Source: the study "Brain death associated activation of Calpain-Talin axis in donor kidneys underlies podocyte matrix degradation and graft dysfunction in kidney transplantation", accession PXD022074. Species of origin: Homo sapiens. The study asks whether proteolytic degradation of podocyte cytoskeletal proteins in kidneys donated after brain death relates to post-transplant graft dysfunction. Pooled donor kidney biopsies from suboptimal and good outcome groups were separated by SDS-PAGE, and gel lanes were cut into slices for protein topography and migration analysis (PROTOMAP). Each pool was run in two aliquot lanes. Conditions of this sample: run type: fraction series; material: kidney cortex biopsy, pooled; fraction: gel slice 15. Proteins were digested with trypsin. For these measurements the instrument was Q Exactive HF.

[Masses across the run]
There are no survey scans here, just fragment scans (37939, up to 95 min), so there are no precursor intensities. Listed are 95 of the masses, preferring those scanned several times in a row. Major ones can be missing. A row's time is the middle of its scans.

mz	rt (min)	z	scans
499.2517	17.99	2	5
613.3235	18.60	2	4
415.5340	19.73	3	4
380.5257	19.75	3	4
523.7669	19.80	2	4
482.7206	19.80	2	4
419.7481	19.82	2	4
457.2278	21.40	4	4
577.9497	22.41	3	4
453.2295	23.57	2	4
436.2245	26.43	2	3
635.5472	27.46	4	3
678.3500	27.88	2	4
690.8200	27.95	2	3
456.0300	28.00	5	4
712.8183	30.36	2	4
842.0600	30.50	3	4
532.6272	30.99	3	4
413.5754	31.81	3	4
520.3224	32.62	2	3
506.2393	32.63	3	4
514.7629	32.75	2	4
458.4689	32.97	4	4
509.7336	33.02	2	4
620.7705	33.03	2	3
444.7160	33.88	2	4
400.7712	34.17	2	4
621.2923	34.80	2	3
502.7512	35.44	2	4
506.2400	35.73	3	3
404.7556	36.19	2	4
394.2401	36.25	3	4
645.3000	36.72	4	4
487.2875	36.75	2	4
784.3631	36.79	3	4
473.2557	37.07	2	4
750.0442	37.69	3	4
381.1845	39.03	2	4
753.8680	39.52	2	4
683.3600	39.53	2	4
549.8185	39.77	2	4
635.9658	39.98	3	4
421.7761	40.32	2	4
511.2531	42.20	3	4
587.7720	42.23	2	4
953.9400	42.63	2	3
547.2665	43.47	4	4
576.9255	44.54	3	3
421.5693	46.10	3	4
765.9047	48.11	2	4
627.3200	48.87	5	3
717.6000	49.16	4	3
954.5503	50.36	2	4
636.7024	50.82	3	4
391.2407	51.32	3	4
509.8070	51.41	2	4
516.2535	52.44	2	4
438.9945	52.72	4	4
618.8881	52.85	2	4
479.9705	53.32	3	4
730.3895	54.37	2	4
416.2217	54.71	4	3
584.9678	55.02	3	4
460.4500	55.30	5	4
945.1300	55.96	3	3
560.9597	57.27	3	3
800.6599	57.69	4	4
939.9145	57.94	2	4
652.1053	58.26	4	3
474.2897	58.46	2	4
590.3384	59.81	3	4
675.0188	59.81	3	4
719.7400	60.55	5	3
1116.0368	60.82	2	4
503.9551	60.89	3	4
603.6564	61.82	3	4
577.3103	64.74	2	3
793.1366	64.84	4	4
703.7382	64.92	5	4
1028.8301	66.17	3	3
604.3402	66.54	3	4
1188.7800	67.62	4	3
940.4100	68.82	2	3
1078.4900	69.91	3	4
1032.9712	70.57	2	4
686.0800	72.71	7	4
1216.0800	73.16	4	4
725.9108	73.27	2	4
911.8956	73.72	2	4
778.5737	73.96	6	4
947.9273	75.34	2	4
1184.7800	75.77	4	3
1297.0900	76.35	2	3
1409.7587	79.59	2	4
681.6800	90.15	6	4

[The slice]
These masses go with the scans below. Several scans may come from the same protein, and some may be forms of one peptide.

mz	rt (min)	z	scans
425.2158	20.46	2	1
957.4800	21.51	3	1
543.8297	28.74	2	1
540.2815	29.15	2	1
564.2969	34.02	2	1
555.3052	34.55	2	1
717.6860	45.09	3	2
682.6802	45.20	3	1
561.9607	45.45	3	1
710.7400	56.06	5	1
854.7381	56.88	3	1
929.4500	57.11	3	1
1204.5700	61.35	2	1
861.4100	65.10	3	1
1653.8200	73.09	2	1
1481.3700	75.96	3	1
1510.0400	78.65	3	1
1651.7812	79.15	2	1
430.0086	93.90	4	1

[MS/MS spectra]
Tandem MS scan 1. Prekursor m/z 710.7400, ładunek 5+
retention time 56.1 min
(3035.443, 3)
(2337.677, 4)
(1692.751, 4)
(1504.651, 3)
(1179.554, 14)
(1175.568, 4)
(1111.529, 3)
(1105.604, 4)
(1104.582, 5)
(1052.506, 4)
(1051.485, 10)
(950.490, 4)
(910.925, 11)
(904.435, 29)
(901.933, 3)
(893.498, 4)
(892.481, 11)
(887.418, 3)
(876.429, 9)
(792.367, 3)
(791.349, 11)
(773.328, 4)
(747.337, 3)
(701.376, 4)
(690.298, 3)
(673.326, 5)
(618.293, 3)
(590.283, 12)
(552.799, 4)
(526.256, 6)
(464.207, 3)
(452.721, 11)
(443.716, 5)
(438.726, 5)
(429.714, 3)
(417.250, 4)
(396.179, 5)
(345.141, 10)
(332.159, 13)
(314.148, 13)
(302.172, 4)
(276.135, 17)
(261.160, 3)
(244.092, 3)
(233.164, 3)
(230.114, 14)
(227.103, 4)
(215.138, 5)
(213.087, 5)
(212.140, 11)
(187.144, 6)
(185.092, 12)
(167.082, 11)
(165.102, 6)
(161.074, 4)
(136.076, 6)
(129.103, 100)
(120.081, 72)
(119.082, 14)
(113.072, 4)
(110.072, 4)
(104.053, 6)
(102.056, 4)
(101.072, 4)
First choice: MMDPRVLHHMGGMAGLQSMMRQFQQGAAGNMK selected as M+3 (confidence 55%); or something else (confidence 45%)
Fragment matches: 129.103 y1-H2O+ | 120.081 imm(F) | 904.435 y9+ | 1179.554 y11+ | 314.148 internal QQG | 590.283 y11++ | 452.721 y9++ | 1051.485 y10+ | 104.053 imm(M) | 526.256 y10++ | 101.072 imm(Q) | 110.072 imm(H) | 887.418 y9-NH3+ | 747.337 b13++

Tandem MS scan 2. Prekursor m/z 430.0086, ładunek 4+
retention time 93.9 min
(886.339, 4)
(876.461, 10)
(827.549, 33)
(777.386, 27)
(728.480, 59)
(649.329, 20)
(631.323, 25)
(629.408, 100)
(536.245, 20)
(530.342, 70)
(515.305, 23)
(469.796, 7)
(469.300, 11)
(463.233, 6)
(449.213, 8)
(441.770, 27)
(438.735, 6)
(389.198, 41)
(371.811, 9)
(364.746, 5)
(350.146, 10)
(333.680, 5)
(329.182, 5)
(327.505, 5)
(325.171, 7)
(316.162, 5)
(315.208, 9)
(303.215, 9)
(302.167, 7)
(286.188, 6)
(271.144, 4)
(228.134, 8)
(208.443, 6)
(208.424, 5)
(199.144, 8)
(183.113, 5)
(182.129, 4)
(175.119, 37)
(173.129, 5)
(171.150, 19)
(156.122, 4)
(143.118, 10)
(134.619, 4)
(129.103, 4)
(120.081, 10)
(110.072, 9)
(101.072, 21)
First choice: LPDHVSIQVVVVQKR (confidence 99%)
Fragment matches: 629.408 y5+ | 530.342 y4+ | 728.480 y6+ | 175.119 y1+ | 827.549 y7+ | 631.323 b6-H2O+ | 101.072 imm(Q) | 649.329 b6+ | 536.245 internal PDHVS | 171.150 internal VV-CO | 350.146 internal PDH | 110.072 imm(H) | 315.208 y5++ | 303.215 y2+ | 228.134 internal QV | 449.213 internal PDHV | 199.144 internal VV | 469.796 y8-NH3++ | 325.171 b6++ | 463.233 b4+ | 286.188 y2-NH3+ | 329.182 internal SIQ | 316.162 b6-H2O++ | 364.746 y6++

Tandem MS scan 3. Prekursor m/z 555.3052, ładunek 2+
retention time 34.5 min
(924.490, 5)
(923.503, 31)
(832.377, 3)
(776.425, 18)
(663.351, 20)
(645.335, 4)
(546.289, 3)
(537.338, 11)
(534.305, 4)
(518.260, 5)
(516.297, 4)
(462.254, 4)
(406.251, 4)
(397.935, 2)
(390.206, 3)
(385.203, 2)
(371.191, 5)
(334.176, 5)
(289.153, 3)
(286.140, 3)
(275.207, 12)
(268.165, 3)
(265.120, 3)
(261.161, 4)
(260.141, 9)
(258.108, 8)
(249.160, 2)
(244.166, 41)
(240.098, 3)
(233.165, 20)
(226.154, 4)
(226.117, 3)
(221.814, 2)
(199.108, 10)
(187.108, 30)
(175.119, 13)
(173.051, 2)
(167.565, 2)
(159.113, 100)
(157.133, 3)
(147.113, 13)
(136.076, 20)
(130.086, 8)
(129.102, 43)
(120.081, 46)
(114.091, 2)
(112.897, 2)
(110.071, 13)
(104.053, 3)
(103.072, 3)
First choice: SVFLEQMKK (confidence 99%)
Fragment matches: 159.113 a2+ | 120.081 imm(F) | 129.102 y1-H2O+ | 923.503 y7+ | 187.108 b2+ | 663.351 y5+ | 233.165 internal FL-CO | 776.425 y6+ | 147.113 y1+ | 275.207 y2+ | 260.141 internal MK | 258.108 internal EQ | 130.086 y1-NH3+ | 334.176 b3+ | 518.260 internal FLEQ | 371.191 internal LEQ | 462.254 y7++ | 261.161 internal FL | 645.335 y5-H2O+ | 516.297 y4-H2O+ | 406.251 y3+ | 534.305 y4+ | 240.098 internal EQ-H2O | 104.053 imm(M)

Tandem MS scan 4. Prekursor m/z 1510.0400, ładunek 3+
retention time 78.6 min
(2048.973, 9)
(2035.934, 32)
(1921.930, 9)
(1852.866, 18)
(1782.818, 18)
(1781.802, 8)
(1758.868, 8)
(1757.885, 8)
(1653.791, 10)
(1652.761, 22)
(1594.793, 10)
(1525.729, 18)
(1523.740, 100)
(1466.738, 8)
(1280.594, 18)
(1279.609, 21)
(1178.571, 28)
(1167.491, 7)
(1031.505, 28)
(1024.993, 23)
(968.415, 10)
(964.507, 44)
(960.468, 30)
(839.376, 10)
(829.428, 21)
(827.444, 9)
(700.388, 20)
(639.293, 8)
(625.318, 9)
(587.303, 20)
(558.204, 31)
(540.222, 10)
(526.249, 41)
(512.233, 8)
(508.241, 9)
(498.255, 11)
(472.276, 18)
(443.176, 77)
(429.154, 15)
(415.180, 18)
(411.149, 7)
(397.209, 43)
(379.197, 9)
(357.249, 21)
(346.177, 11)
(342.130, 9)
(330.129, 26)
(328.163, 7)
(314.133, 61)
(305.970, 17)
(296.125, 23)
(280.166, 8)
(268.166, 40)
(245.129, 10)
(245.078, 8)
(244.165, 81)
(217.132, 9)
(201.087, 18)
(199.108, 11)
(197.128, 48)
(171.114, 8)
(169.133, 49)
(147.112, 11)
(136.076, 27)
First choice: ITVEEALAHPYLEQYYDPTDEPVAEEPFTFAMELDDLPK selected as M+2 (confidence 95%)
Fragment matches: 1523.740 y13+ | 244.165 y2+ | 443.176 internal PTDE | 314.133 internal DPT | 197.128 b2-H2O+ | 964.507 b9+ | 397.209 internal EPVA | 526.249 internal PVAEE | 268.166 internal PVA | 2035.934 b17+ | 960.468 y8+ | 1178.571 y10+ | 1031.505 y9+ | 136.076 imm(Y) | 330.129 internal EEA | 1024.993 y18++ | 296.125 internal DPT-H2O | 829.428 y7+ | 357.249 y3+ | 1279.609 y11+ | 700.388 y6+ | 587.303 y5+ | 201.087 internal EA | 1852.866 y16+ | 472.276 y4+ | 199.108 internal PT | 346.177 internal PFT | 147.112 y1+ | 1594.793 b14+ | 245.129 internal PF | 342.130 internal DEP | 217.132 internal PF-CO | 625.318 b6-H2O+ | 827.444 b8+ | 2048.973 y18+ | 245.078 internal DE | 1466.738 b13+ | 639.293 internal PTDEPV | 1757.885 b15+ | 171.114 internal VA | 328.163 internal PFT-H2O

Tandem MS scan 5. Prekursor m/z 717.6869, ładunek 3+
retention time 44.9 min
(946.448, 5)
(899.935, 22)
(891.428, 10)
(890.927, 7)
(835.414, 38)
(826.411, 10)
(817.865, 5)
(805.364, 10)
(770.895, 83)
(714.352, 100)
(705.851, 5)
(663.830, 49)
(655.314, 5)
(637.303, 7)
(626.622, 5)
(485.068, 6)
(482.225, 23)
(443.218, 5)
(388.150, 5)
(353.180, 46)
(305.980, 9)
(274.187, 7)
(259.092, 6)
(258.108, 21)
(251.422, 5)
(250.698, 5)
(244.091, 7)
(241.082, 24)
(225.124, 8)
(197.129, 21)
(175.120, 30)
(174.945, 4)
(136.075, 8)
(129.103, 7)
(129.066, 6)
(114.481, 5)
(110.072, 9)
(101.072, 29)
First choice: [Gln->pyro-Glu]-QIQEEITGNTEALSGRHER (confidence 90%)
Fragment matches: 714.352 y13++ | 770.895 y14++ | 663.830 y12++ | 353.180 b3+ | 835.414 y15++ | 175.120 y1+ | 101.072 imm(Q) | 241.082 internal EE-H2O | 482.225 b4+ | 899.935 y16++ | 258.108 internal QE | 197.129 a2+ | 891.428 y16-NH3++ | 826.411 y15-H2O++ | 110.072 imm(H) | 225.124 b2+ | 890.927 y16-H2O++ | 259.092 internal EE | 705.851 y13-NH3++ | 655.314 y12-NH3++

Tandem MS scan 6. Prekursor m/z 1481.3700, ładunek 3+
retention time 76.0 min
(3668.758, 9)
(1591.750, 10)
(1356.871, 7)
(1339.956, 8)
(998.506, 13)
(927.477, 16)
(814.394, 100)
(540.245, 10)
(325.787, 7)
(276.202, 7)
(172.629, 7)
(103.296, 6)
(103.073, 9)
First choice: C[Carbamidomethyl]PLDRFQDFALIDAPTLEDEPQEGQQWEIALPNNWQR selected as M+2 (confidence 45%); or something else (confidence 55%)
Fragment matches: 814.394 y6+ | 927.477 y7+ | 998.506 y8+ | 540.245 internal PQEGQ | 1591.750 b13+

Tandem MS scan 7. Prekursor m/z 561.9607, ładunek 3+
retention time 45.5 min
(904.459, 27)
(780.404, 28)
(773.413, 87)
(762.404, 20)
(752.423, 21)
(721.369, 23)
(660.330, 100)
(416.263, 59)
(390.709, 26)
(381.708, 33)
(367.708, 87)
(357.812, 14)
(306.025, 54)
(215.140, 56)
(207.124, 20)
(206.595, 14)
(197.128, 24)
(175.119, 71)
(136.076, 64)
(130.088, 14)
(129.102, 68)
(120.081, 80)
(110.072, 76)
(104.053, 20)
First choice: ELFRPHMIEDIQR (confidence 99%)
Fragment matches: 660.330 y5+ | 773.413 y6+ | 120.081 imm(F) | 110.072 imm(H) | 175.119 y1+ | 416.263 y3+ | 215.140 a2+ | 381.708 b6-H2O++ | 780.404 b6+ | 904.459 y7+ | 390.709 b6++ | 721.369 y11++ | 752.423 a6+ | 762.404 b6-H2O+ | 104.053 imm(M)

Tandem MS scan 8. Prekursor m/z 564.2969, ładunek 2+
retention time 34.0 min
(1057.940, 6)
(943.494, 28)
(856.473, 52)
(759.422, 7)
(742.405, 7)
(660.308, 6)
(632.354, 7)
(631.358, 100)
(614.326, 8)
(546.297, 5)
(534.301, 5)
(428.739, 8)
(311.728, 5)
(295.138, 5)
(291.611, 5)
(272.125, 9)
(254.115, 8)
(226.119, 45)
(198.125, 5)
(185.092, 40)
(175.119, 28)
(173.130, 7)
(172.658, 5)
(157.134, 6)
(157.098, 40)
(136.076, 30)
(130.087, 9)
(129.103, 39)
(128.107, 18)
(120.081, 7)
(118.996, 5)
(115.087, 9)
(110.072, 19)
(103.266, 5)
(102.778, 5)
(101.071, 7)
First choice: SPSPQPPYVR (confidence 99%)
Fragment matches: 631.358 y5+ | 856.473 y7+ | 226.119 internal PQ | 185.092 b2+ | 157.098 a2+ | 136.076 imm(Y) | 175.119 y1+ | 943.494 y8+ | 272.125 b3+ | 614.326 y5-NH3+ | 428.739 y7++ | 254.115 b3-H2O+ | 101.071 imm(Q) | 759.422 y6+ | 198.125 internal PQ-CO | 534.301 y4+

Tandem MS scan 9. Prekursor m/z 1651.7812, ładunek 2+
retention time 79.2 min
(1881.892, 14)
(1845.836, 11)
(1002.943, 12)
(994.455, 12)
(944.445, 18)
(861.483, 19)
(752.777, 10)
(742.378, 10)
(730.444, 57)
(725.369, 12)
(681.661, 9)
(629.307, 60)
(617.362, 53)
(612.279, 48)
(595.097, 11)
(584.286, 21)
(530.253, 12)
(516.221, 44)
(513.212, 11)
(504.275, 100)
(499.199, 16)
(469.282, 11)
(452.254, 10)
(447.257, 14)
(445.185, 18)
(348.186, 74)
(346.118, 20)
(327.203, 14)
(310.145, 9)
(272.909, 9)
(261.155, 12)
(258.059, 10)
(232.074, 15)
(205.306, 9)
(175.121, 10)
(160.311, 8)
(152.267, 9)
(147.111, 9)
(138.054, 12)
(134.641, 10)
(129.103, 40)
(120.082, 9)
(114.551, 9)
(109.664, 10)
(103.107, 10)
First choice: IAC[Carbamidomethyl]ANVLSDLYAMGVTEC[Carbamidomethyl]DNMLMLLGVSNK (confidence 90%)
Fragment matches: 504.275 y5+ | 348.186 y3+ | 629.307 b6+ | 730.444 y7+ | 617.362 y6+ | 612.279 b6-NH3+ | 129.103 y1-H2O+ | 346.118 internal C[Carbamidomethyl]AN | 861.483 y8+ | 445.185 internal C[Carbamidomethyl]ANV | 944.445 b9+ | 232.074 internal AC[Carbamidomethyl] | 447.257 y4+ | 327.203 internal NVL | 261.155 y2+ | 725.369 b7-NH3+ | 513.212 b5-NH3+ | 742.378 b7+ | 147.111 y1+

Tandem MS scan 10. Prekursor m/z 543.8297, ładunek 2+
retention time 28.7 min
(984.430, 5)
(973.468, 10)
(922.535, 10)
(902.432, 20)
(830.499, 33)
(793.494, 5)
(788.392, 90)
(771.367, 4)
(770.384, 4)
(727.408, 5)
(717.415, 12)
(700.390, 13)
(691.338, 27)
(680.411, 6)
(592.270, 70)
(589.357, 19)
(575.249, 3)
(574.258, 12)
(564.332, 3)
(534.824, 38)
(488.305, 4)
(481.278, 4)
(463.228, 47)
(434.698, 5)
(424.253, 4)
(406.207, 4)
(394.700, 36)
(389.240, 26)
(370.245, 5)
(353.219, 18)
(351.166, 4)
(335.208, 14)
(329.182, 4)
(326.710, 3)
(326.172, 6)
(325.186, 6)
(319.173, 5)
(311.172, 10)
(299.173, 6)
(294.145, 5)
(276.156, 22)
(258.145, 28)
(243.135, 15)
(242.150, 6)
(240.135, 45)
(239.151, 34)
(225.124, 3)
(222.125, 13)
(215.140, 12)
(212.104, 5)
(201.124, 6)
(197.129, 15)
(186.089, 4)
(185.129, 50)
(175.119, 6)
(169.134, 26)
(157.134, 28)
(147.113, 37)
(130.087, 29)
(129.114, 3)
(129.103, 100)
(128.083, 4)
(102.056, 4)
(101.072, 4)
First choice: QKLQTVLEK (confidence 99%)
Fragment matches: 129.103 y1-H2O+ | 240.135 b2-NH3+ | 534.824 parent-H2O++ | 147.113 y1+ | 239.151 b2-H2O+ | 830.499 y7+ | 130.087 y1-NH3+ | 258.145 y2-H2O+ | 389.240 y3+ | 276.156 y2+ | 589.357 y5+ | 353.219 b3-NH3+ | 700.390 y6-NH3+ | 717.415 y6+ | 311.172 internal QTV-H2O | 922.535 b8-H2O+ | 680.411 b6-H2O+ | 370.245 b3+ | 793.494 b7-H2O+ | 101.072 a1+ | 102.056 imm(E) | 488.305 y4+ | 329.182 internal QTV | 481.278 b4-NH3+

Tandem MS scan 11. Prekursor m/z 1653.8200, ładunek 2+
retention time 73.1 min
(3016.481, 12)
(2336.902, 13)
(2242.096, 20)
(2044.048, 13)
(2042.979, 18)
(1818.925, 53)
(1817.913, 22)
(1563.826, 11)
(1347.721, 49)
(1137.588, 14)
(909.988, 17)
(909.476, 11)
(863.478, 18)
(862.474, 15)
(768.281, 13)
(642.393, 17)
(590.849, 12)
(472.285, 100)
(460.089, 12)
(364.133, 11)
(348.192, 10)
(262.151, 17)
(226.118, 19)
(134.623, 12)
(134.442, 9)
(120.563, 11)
First choice: LFSYMYSTAPTPQPGTGGTPLAGFGYGLPISR selected as M+2 (confidence 50%); or LFSYMYSTAPTPQ[Deamidated]PGTGGTPLAGFGYGLPISR selected as M+1 (confidence 35%)
The extra dalton could be deamidation or an isotope peak.
Fragment matches for the first candidate: 472.285 y4+ | 1347.721 y13+ | 226.118 internal PQ | 863.478 y8+ 13C | 262.151 y2+ | 642.393 y6+ | 862.474 y8+ | 1137.588 y11+ | 909.476 y19++ | 348.192 b3+

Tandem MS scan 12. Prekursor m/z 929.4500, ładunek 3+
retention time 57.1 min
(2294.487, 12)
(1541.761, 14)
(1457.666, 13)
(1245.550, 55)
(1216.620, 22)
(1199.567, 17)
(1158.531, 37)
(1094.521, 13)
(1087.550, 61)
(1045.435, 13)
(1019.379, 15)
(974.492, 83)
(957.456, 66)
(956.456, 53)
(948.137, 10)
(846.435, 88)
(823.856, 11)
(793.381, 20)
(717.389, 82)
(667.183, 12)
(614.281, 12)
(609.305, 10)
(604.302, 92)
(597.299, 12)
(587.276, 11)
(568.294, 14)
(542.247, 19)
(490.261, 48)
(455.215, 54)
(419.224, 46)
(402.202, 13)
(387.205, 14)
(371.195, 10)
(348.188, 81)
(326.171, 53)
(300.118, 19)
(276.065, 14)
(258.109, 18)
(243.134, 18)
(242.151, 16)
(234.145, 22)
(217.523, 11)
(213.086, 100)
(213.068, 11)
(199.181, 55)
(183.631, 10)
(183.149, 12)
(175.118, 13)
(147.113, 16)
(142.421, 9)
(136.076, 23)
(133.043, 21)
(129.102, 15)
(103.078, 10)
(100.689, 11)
First choice: LLC[Carbamidomethyl]DKYYMASPDLEIQEINAANSK (confidence 99%)
Fragment matches: 213.086 internal PD | 604.302 y6+ | 846.435 y8+ | 974.492 y9+ | 717.389 y7+ | 348.188 y3+ | 957.456 y9-NH3+ | 199.181 a2+ | 1245.550 b10+ | 455.215 internal PDLE | 956.456 b7+ | 326.171 internal PDL | 490.261 y5+ | 419.224 y4+ | 1158.531 b9+ | 136.076 imm(Y) | 1216.620 y11+ | 234.145 y2+ | 133.043 imm(C(cam)) | 793.381 b6+ | 300.118 internal SPD | 243.134 internal LE | 258.109 internal QE | 147.113 y1+ | 242.151 internal IQ | 129.102 y1-H2O+ | 387.205 b3+ | 1541.761 y14+ | 568.294 internal PDLEI | 276.065 internal C[Carbamidomethyl]D | 1457.666 b12+ | 402.202 y4-NH3+ | 614.281 b10-H2O++ | 587.276 y6-NH3+ | 371.195 internal EIQ

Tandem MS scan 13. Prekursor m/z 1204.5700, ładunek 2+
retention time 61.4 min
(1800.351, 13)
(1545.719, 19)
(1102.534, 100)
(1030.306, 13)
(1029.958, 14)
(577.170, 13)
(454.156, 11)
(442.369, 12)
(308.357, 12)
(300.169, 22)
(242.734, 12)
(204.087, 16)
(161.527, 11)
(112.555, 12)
First choice: LWEEAAYDQSLPDFSHIQMK (confidence 60%); or something else (confidence 40%)
Fragment matches: 1102.534 y9+ | 300.169 b2+ | 1545.719 y13+

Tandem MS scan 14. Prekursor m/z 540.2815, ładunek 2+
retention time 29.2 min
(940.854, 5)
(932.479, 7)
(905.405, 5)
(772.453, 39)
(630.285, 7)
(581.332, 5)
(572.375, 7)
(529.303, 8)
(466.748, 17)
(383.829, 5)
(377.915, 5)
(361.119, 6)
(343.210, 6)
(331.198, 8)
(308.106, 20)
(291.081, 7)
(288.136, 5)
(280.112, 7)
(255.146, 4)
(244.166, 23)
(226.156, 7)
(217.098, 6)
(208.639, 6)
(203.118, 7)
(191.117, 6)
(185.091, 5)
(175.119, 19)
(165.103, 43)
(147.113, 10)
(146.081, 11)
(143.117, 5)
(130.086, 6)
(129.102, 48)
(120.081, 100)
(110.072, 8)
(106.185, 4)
First choice: FC[Carbamidomethyl]AEIKSPK (confidence 99%)
Fragment matches: 120.081 imm(F) | 129.102 y1-H2O+ | 772.453 y7+ | 244.166 y2+ | 308.106 b2+ | 466.748 y8++ | 147.113 y1+ | 331.198 y3+ | 932.479 y8+ | 226.156 y2-H2O+ | 572.375 y5+ | 280.112 a2+ | 361.119 internal C[Carbamidomethyl]AE | 130.086 y1-NH3+ | 185.091 internal SP

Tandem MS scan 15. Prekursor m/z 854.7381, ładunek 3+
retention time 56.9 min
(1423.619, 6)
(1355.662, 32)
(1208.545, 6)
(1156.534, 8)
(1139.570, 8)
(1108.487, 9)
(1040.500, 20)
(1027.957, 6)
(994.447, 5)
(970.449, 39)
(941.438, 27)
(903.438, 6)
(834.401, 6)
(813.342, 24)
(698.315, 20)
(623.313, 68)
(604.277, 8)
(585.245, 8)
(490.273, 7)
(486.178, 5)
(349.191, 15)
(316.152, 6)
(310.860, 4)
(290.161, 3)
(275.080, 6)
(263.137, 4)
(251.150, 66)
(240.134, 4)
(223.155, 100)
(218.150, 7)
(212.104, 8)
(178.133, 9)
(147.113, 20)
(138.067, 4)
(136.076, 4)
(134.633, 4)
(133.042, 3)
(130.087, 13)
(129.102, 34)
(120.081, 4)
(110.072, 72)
First choice: HIGSIDPNC[Carbamidomethyl]NVSEVVKDAYDMAK (confidence 99%)
Fragment matches: 223.155 a2+ | 110.072 imm(H) | 623.313 b6+ | 251.150 b2+ | 970.449 y17++ | 129.102 y1-H2O+ | 1355.662 y12+ | 941.438 y8+ | 813.342 y7+ | 147.113 y1+ | 698.315 y6+ | 1040.500 y9+ | 349.191 y3+ | 130.087 y1-NH3+ | 1108.487 b10+ | 1156.534 y21++ | 1139.570 y10+ | 604.277 b11++ | 212.104 internal PN | 585.245 internal PNC[Carbamidomethyl]NV | 218.150 y2+ | 490.273 b5-H2O+ | 834.401 b8+ | 275.080 internal NC[Carbamidomethyl] | 316.152 internal SID | 1208.545 b22++ | 1423.619 b13+ | 1027.957 y18++ | 486.178 internal PNC[Carbamidomethyl]N | 994.447 b9+ | 136.076 imm(Y) | 290.161 b3-H2O+ | 133.042 imm(C(cam))

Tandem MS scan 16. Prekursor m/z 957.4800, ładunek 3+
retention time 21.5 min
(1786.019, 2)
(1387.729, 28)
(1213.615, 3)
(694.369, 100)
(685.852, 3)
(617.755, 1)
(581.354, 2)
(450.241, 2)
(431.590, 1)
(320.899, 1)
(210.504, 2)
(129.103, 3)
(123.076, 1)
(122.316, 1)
First choice: not identified

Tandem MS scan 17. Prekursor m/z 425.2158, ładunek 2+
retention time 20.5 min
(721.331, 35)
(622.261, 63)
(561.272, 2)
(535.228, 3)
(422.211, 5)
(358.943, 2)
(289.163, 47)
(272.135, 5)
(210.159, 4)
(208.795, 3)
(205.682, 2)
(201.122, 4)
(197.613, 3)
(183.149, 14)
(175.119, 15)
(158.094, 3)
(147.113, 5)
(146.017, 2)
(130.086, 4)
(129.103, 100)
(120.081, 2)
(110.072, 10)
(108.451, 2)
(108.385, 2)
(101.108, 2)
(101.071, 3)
First choice: KVSMDNR (confidence 99%)
Fragment matches: 622.261 y5+ | 289.163 y2+ | 721.331 y6+ | 175.119 y1+ | 272.135 y2-NH3+ | 210.159 b2-H2O+ | 535.228 y4+ | 158.094 y1-NH3+ | 101.108 a1+ | 561.272 b5+

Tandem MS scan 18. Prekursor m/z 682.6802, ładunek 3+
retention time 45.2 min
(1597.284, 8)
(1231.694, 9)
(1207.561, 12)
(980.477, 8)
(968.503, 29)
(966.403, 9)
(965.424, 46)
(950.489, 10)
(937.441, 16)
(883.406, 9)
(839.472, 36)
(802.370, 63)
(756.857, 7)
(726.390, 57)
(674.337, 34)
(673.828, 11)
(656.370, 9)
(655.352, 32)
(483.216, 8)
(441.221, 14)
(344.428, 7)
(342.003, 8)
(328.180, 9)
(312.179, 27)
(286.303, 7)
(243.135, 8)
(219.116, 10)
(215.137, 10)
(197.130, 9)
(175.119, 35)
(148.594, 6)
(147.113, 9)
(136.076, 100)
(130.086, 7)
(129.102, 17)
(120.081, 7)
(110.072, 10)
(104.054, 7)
First choice: VSREDSQYLELATLEHR (confidence 99%)
Fragment matches: 136.076 imm(Y) | 802.370 b7+ | 726.390 y6+ | 965.424 b8+ | 839.472 y7+ | 175.119 y1+ | 655.352 y5+ | 312.179 y2+ | 937.441 a8+ | 441.221 y3+ | 1207.561 b10+ | 110.072 imm(H) | 215.137 internal TL | 328.180 y5++ | 197.130 internal TL-H2O | 243.135 internal LE | 483.216 b8++

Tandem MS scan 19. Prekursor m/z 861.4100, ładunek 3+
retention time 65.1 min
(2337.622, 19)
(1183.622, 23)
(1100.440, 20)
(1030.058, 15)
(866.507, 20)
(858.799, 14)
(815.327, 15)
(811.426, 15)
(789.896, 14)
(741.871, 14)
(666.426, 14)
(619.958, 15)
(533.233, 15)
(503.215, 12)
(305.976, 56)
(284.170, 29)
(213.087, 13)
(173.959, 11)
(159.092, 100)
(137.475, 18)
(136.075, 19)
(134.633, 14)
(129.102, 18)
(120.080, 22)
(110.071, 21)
First choice: LGTSDGGEGGPGDVQAWMEAAVVIHK selected as M+1 (confidence 40%); or LGTSDGGEGGPGDVQ[Deamidated]AWMEAAVVIHK (confidence 20%); or something else (confidence 40%)
The extra dalton could be deamidation or an isotope peak.
Fragment matches for the first candidate: 159.092 imm(W) | 284.170 y2+ | 1183.622 y10+ | 110.071 imm(H) | 1100.440 b13+ | 866.507 y8+ | 129.102 y1-H2O+ | 666.426 y6+

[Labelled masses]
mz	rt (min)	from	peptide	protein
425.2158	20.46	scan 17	KVSMDNR	BZW1
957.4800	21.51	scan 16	not assigned	-
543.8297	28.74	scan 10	QKLQTVLEK	PARVA
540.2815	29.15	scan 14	FC[Carbamidomethyl]AEIKSPK	SEPHS1
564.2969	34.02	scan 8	SPSPQPPYVR	BSND
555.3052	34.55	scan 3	SVFLEQMKK	BZW1
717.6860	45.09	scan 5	[Gln->pyro-Glu]-QIQEEITGNTEALSGRHER	PARVA
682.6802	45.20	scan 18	VSREDSQYLELATLEHR	CCDC51
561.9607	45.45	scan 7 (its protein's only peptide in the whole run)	ELFRPHMIEDIQR	CASP9 (rests on one peptide)
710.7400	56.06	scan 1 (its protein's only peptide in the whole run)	MMDPRVLHHMGGMAGLQSMMRQFQQGAAGNMK selected as M+3 (uncertain)	SRP54, if the peptide is right (rests on one peptide)
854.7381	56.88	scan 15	HIGSIDPNC[Carbamidomethyl]NVSEVVKDAYDMAK	PDK2
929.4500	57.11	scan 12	LLC[Carbamidomethyl]DKYYMASPDLEIQEINAANSK	PDK2
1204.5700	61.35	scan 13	LWEEAAYDQSLPDFSHIQMK (uncertain)	BSND, if the peptide is right
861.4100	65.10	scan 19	LGTSDGGEGGPGDVQAWMEAAVVIHK selected as M+1 (only a guess)	BSND, if the peptide is right
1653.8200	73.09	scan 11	LFSYMYSTAPTPQPGTGGTPLAGFGYGLPISR selected as M+2 (uncertain)	PDK2
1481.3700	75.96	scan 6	C[Carbamidomethyl]PLDRFQDFALIDAPTLEDEPQEGQQWEIALPNNWQR selected as M+2 (only a guess)	BSND, if the peptide is right
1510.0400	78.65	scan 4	ITVEEALAHPYLEQYYDPTDEPVAEEPFTFAMELDDLPK selected as M+2	MAPK3
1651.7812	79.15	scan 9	IAC[Carbamidomethyl]ANVLSDLYAMGVTEC[Carbamidomethyl]DNMLMLLGVSNK	SEPHS1
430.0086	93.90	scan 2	LPDHVSIQVVVVQKR	PARVA

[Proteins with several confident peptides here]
- Scans 2, 5 and 10: 3 peptides of Alpha-parvin (PARVA, Q9NVD7). These scans cover residues 155-163, 207-221 and 229-247 of its 372 residues.
- Scans 3 and 17: 2 peptides of eIF5-mimic protein 2 (BZW1, Q7L1Q6). These scans cover residues 208-214 and 391-399 of its 419 residues.
- Scans 9 and 14: 2 peptides of Selenide, water dikinase 1 (SEPHS1, P49903). These scans cover residues 102-131 and 336-344 of its 392 residues.
- Scans 11, 12 and 15: 3 peptides of [Pyruvate dehydrogenase (acetyl-transferring)] kinase isozyme 2, mitochondrial (PDK2, Q15119). These scans cover residues 187-233 and 303-334 of its 407 residues.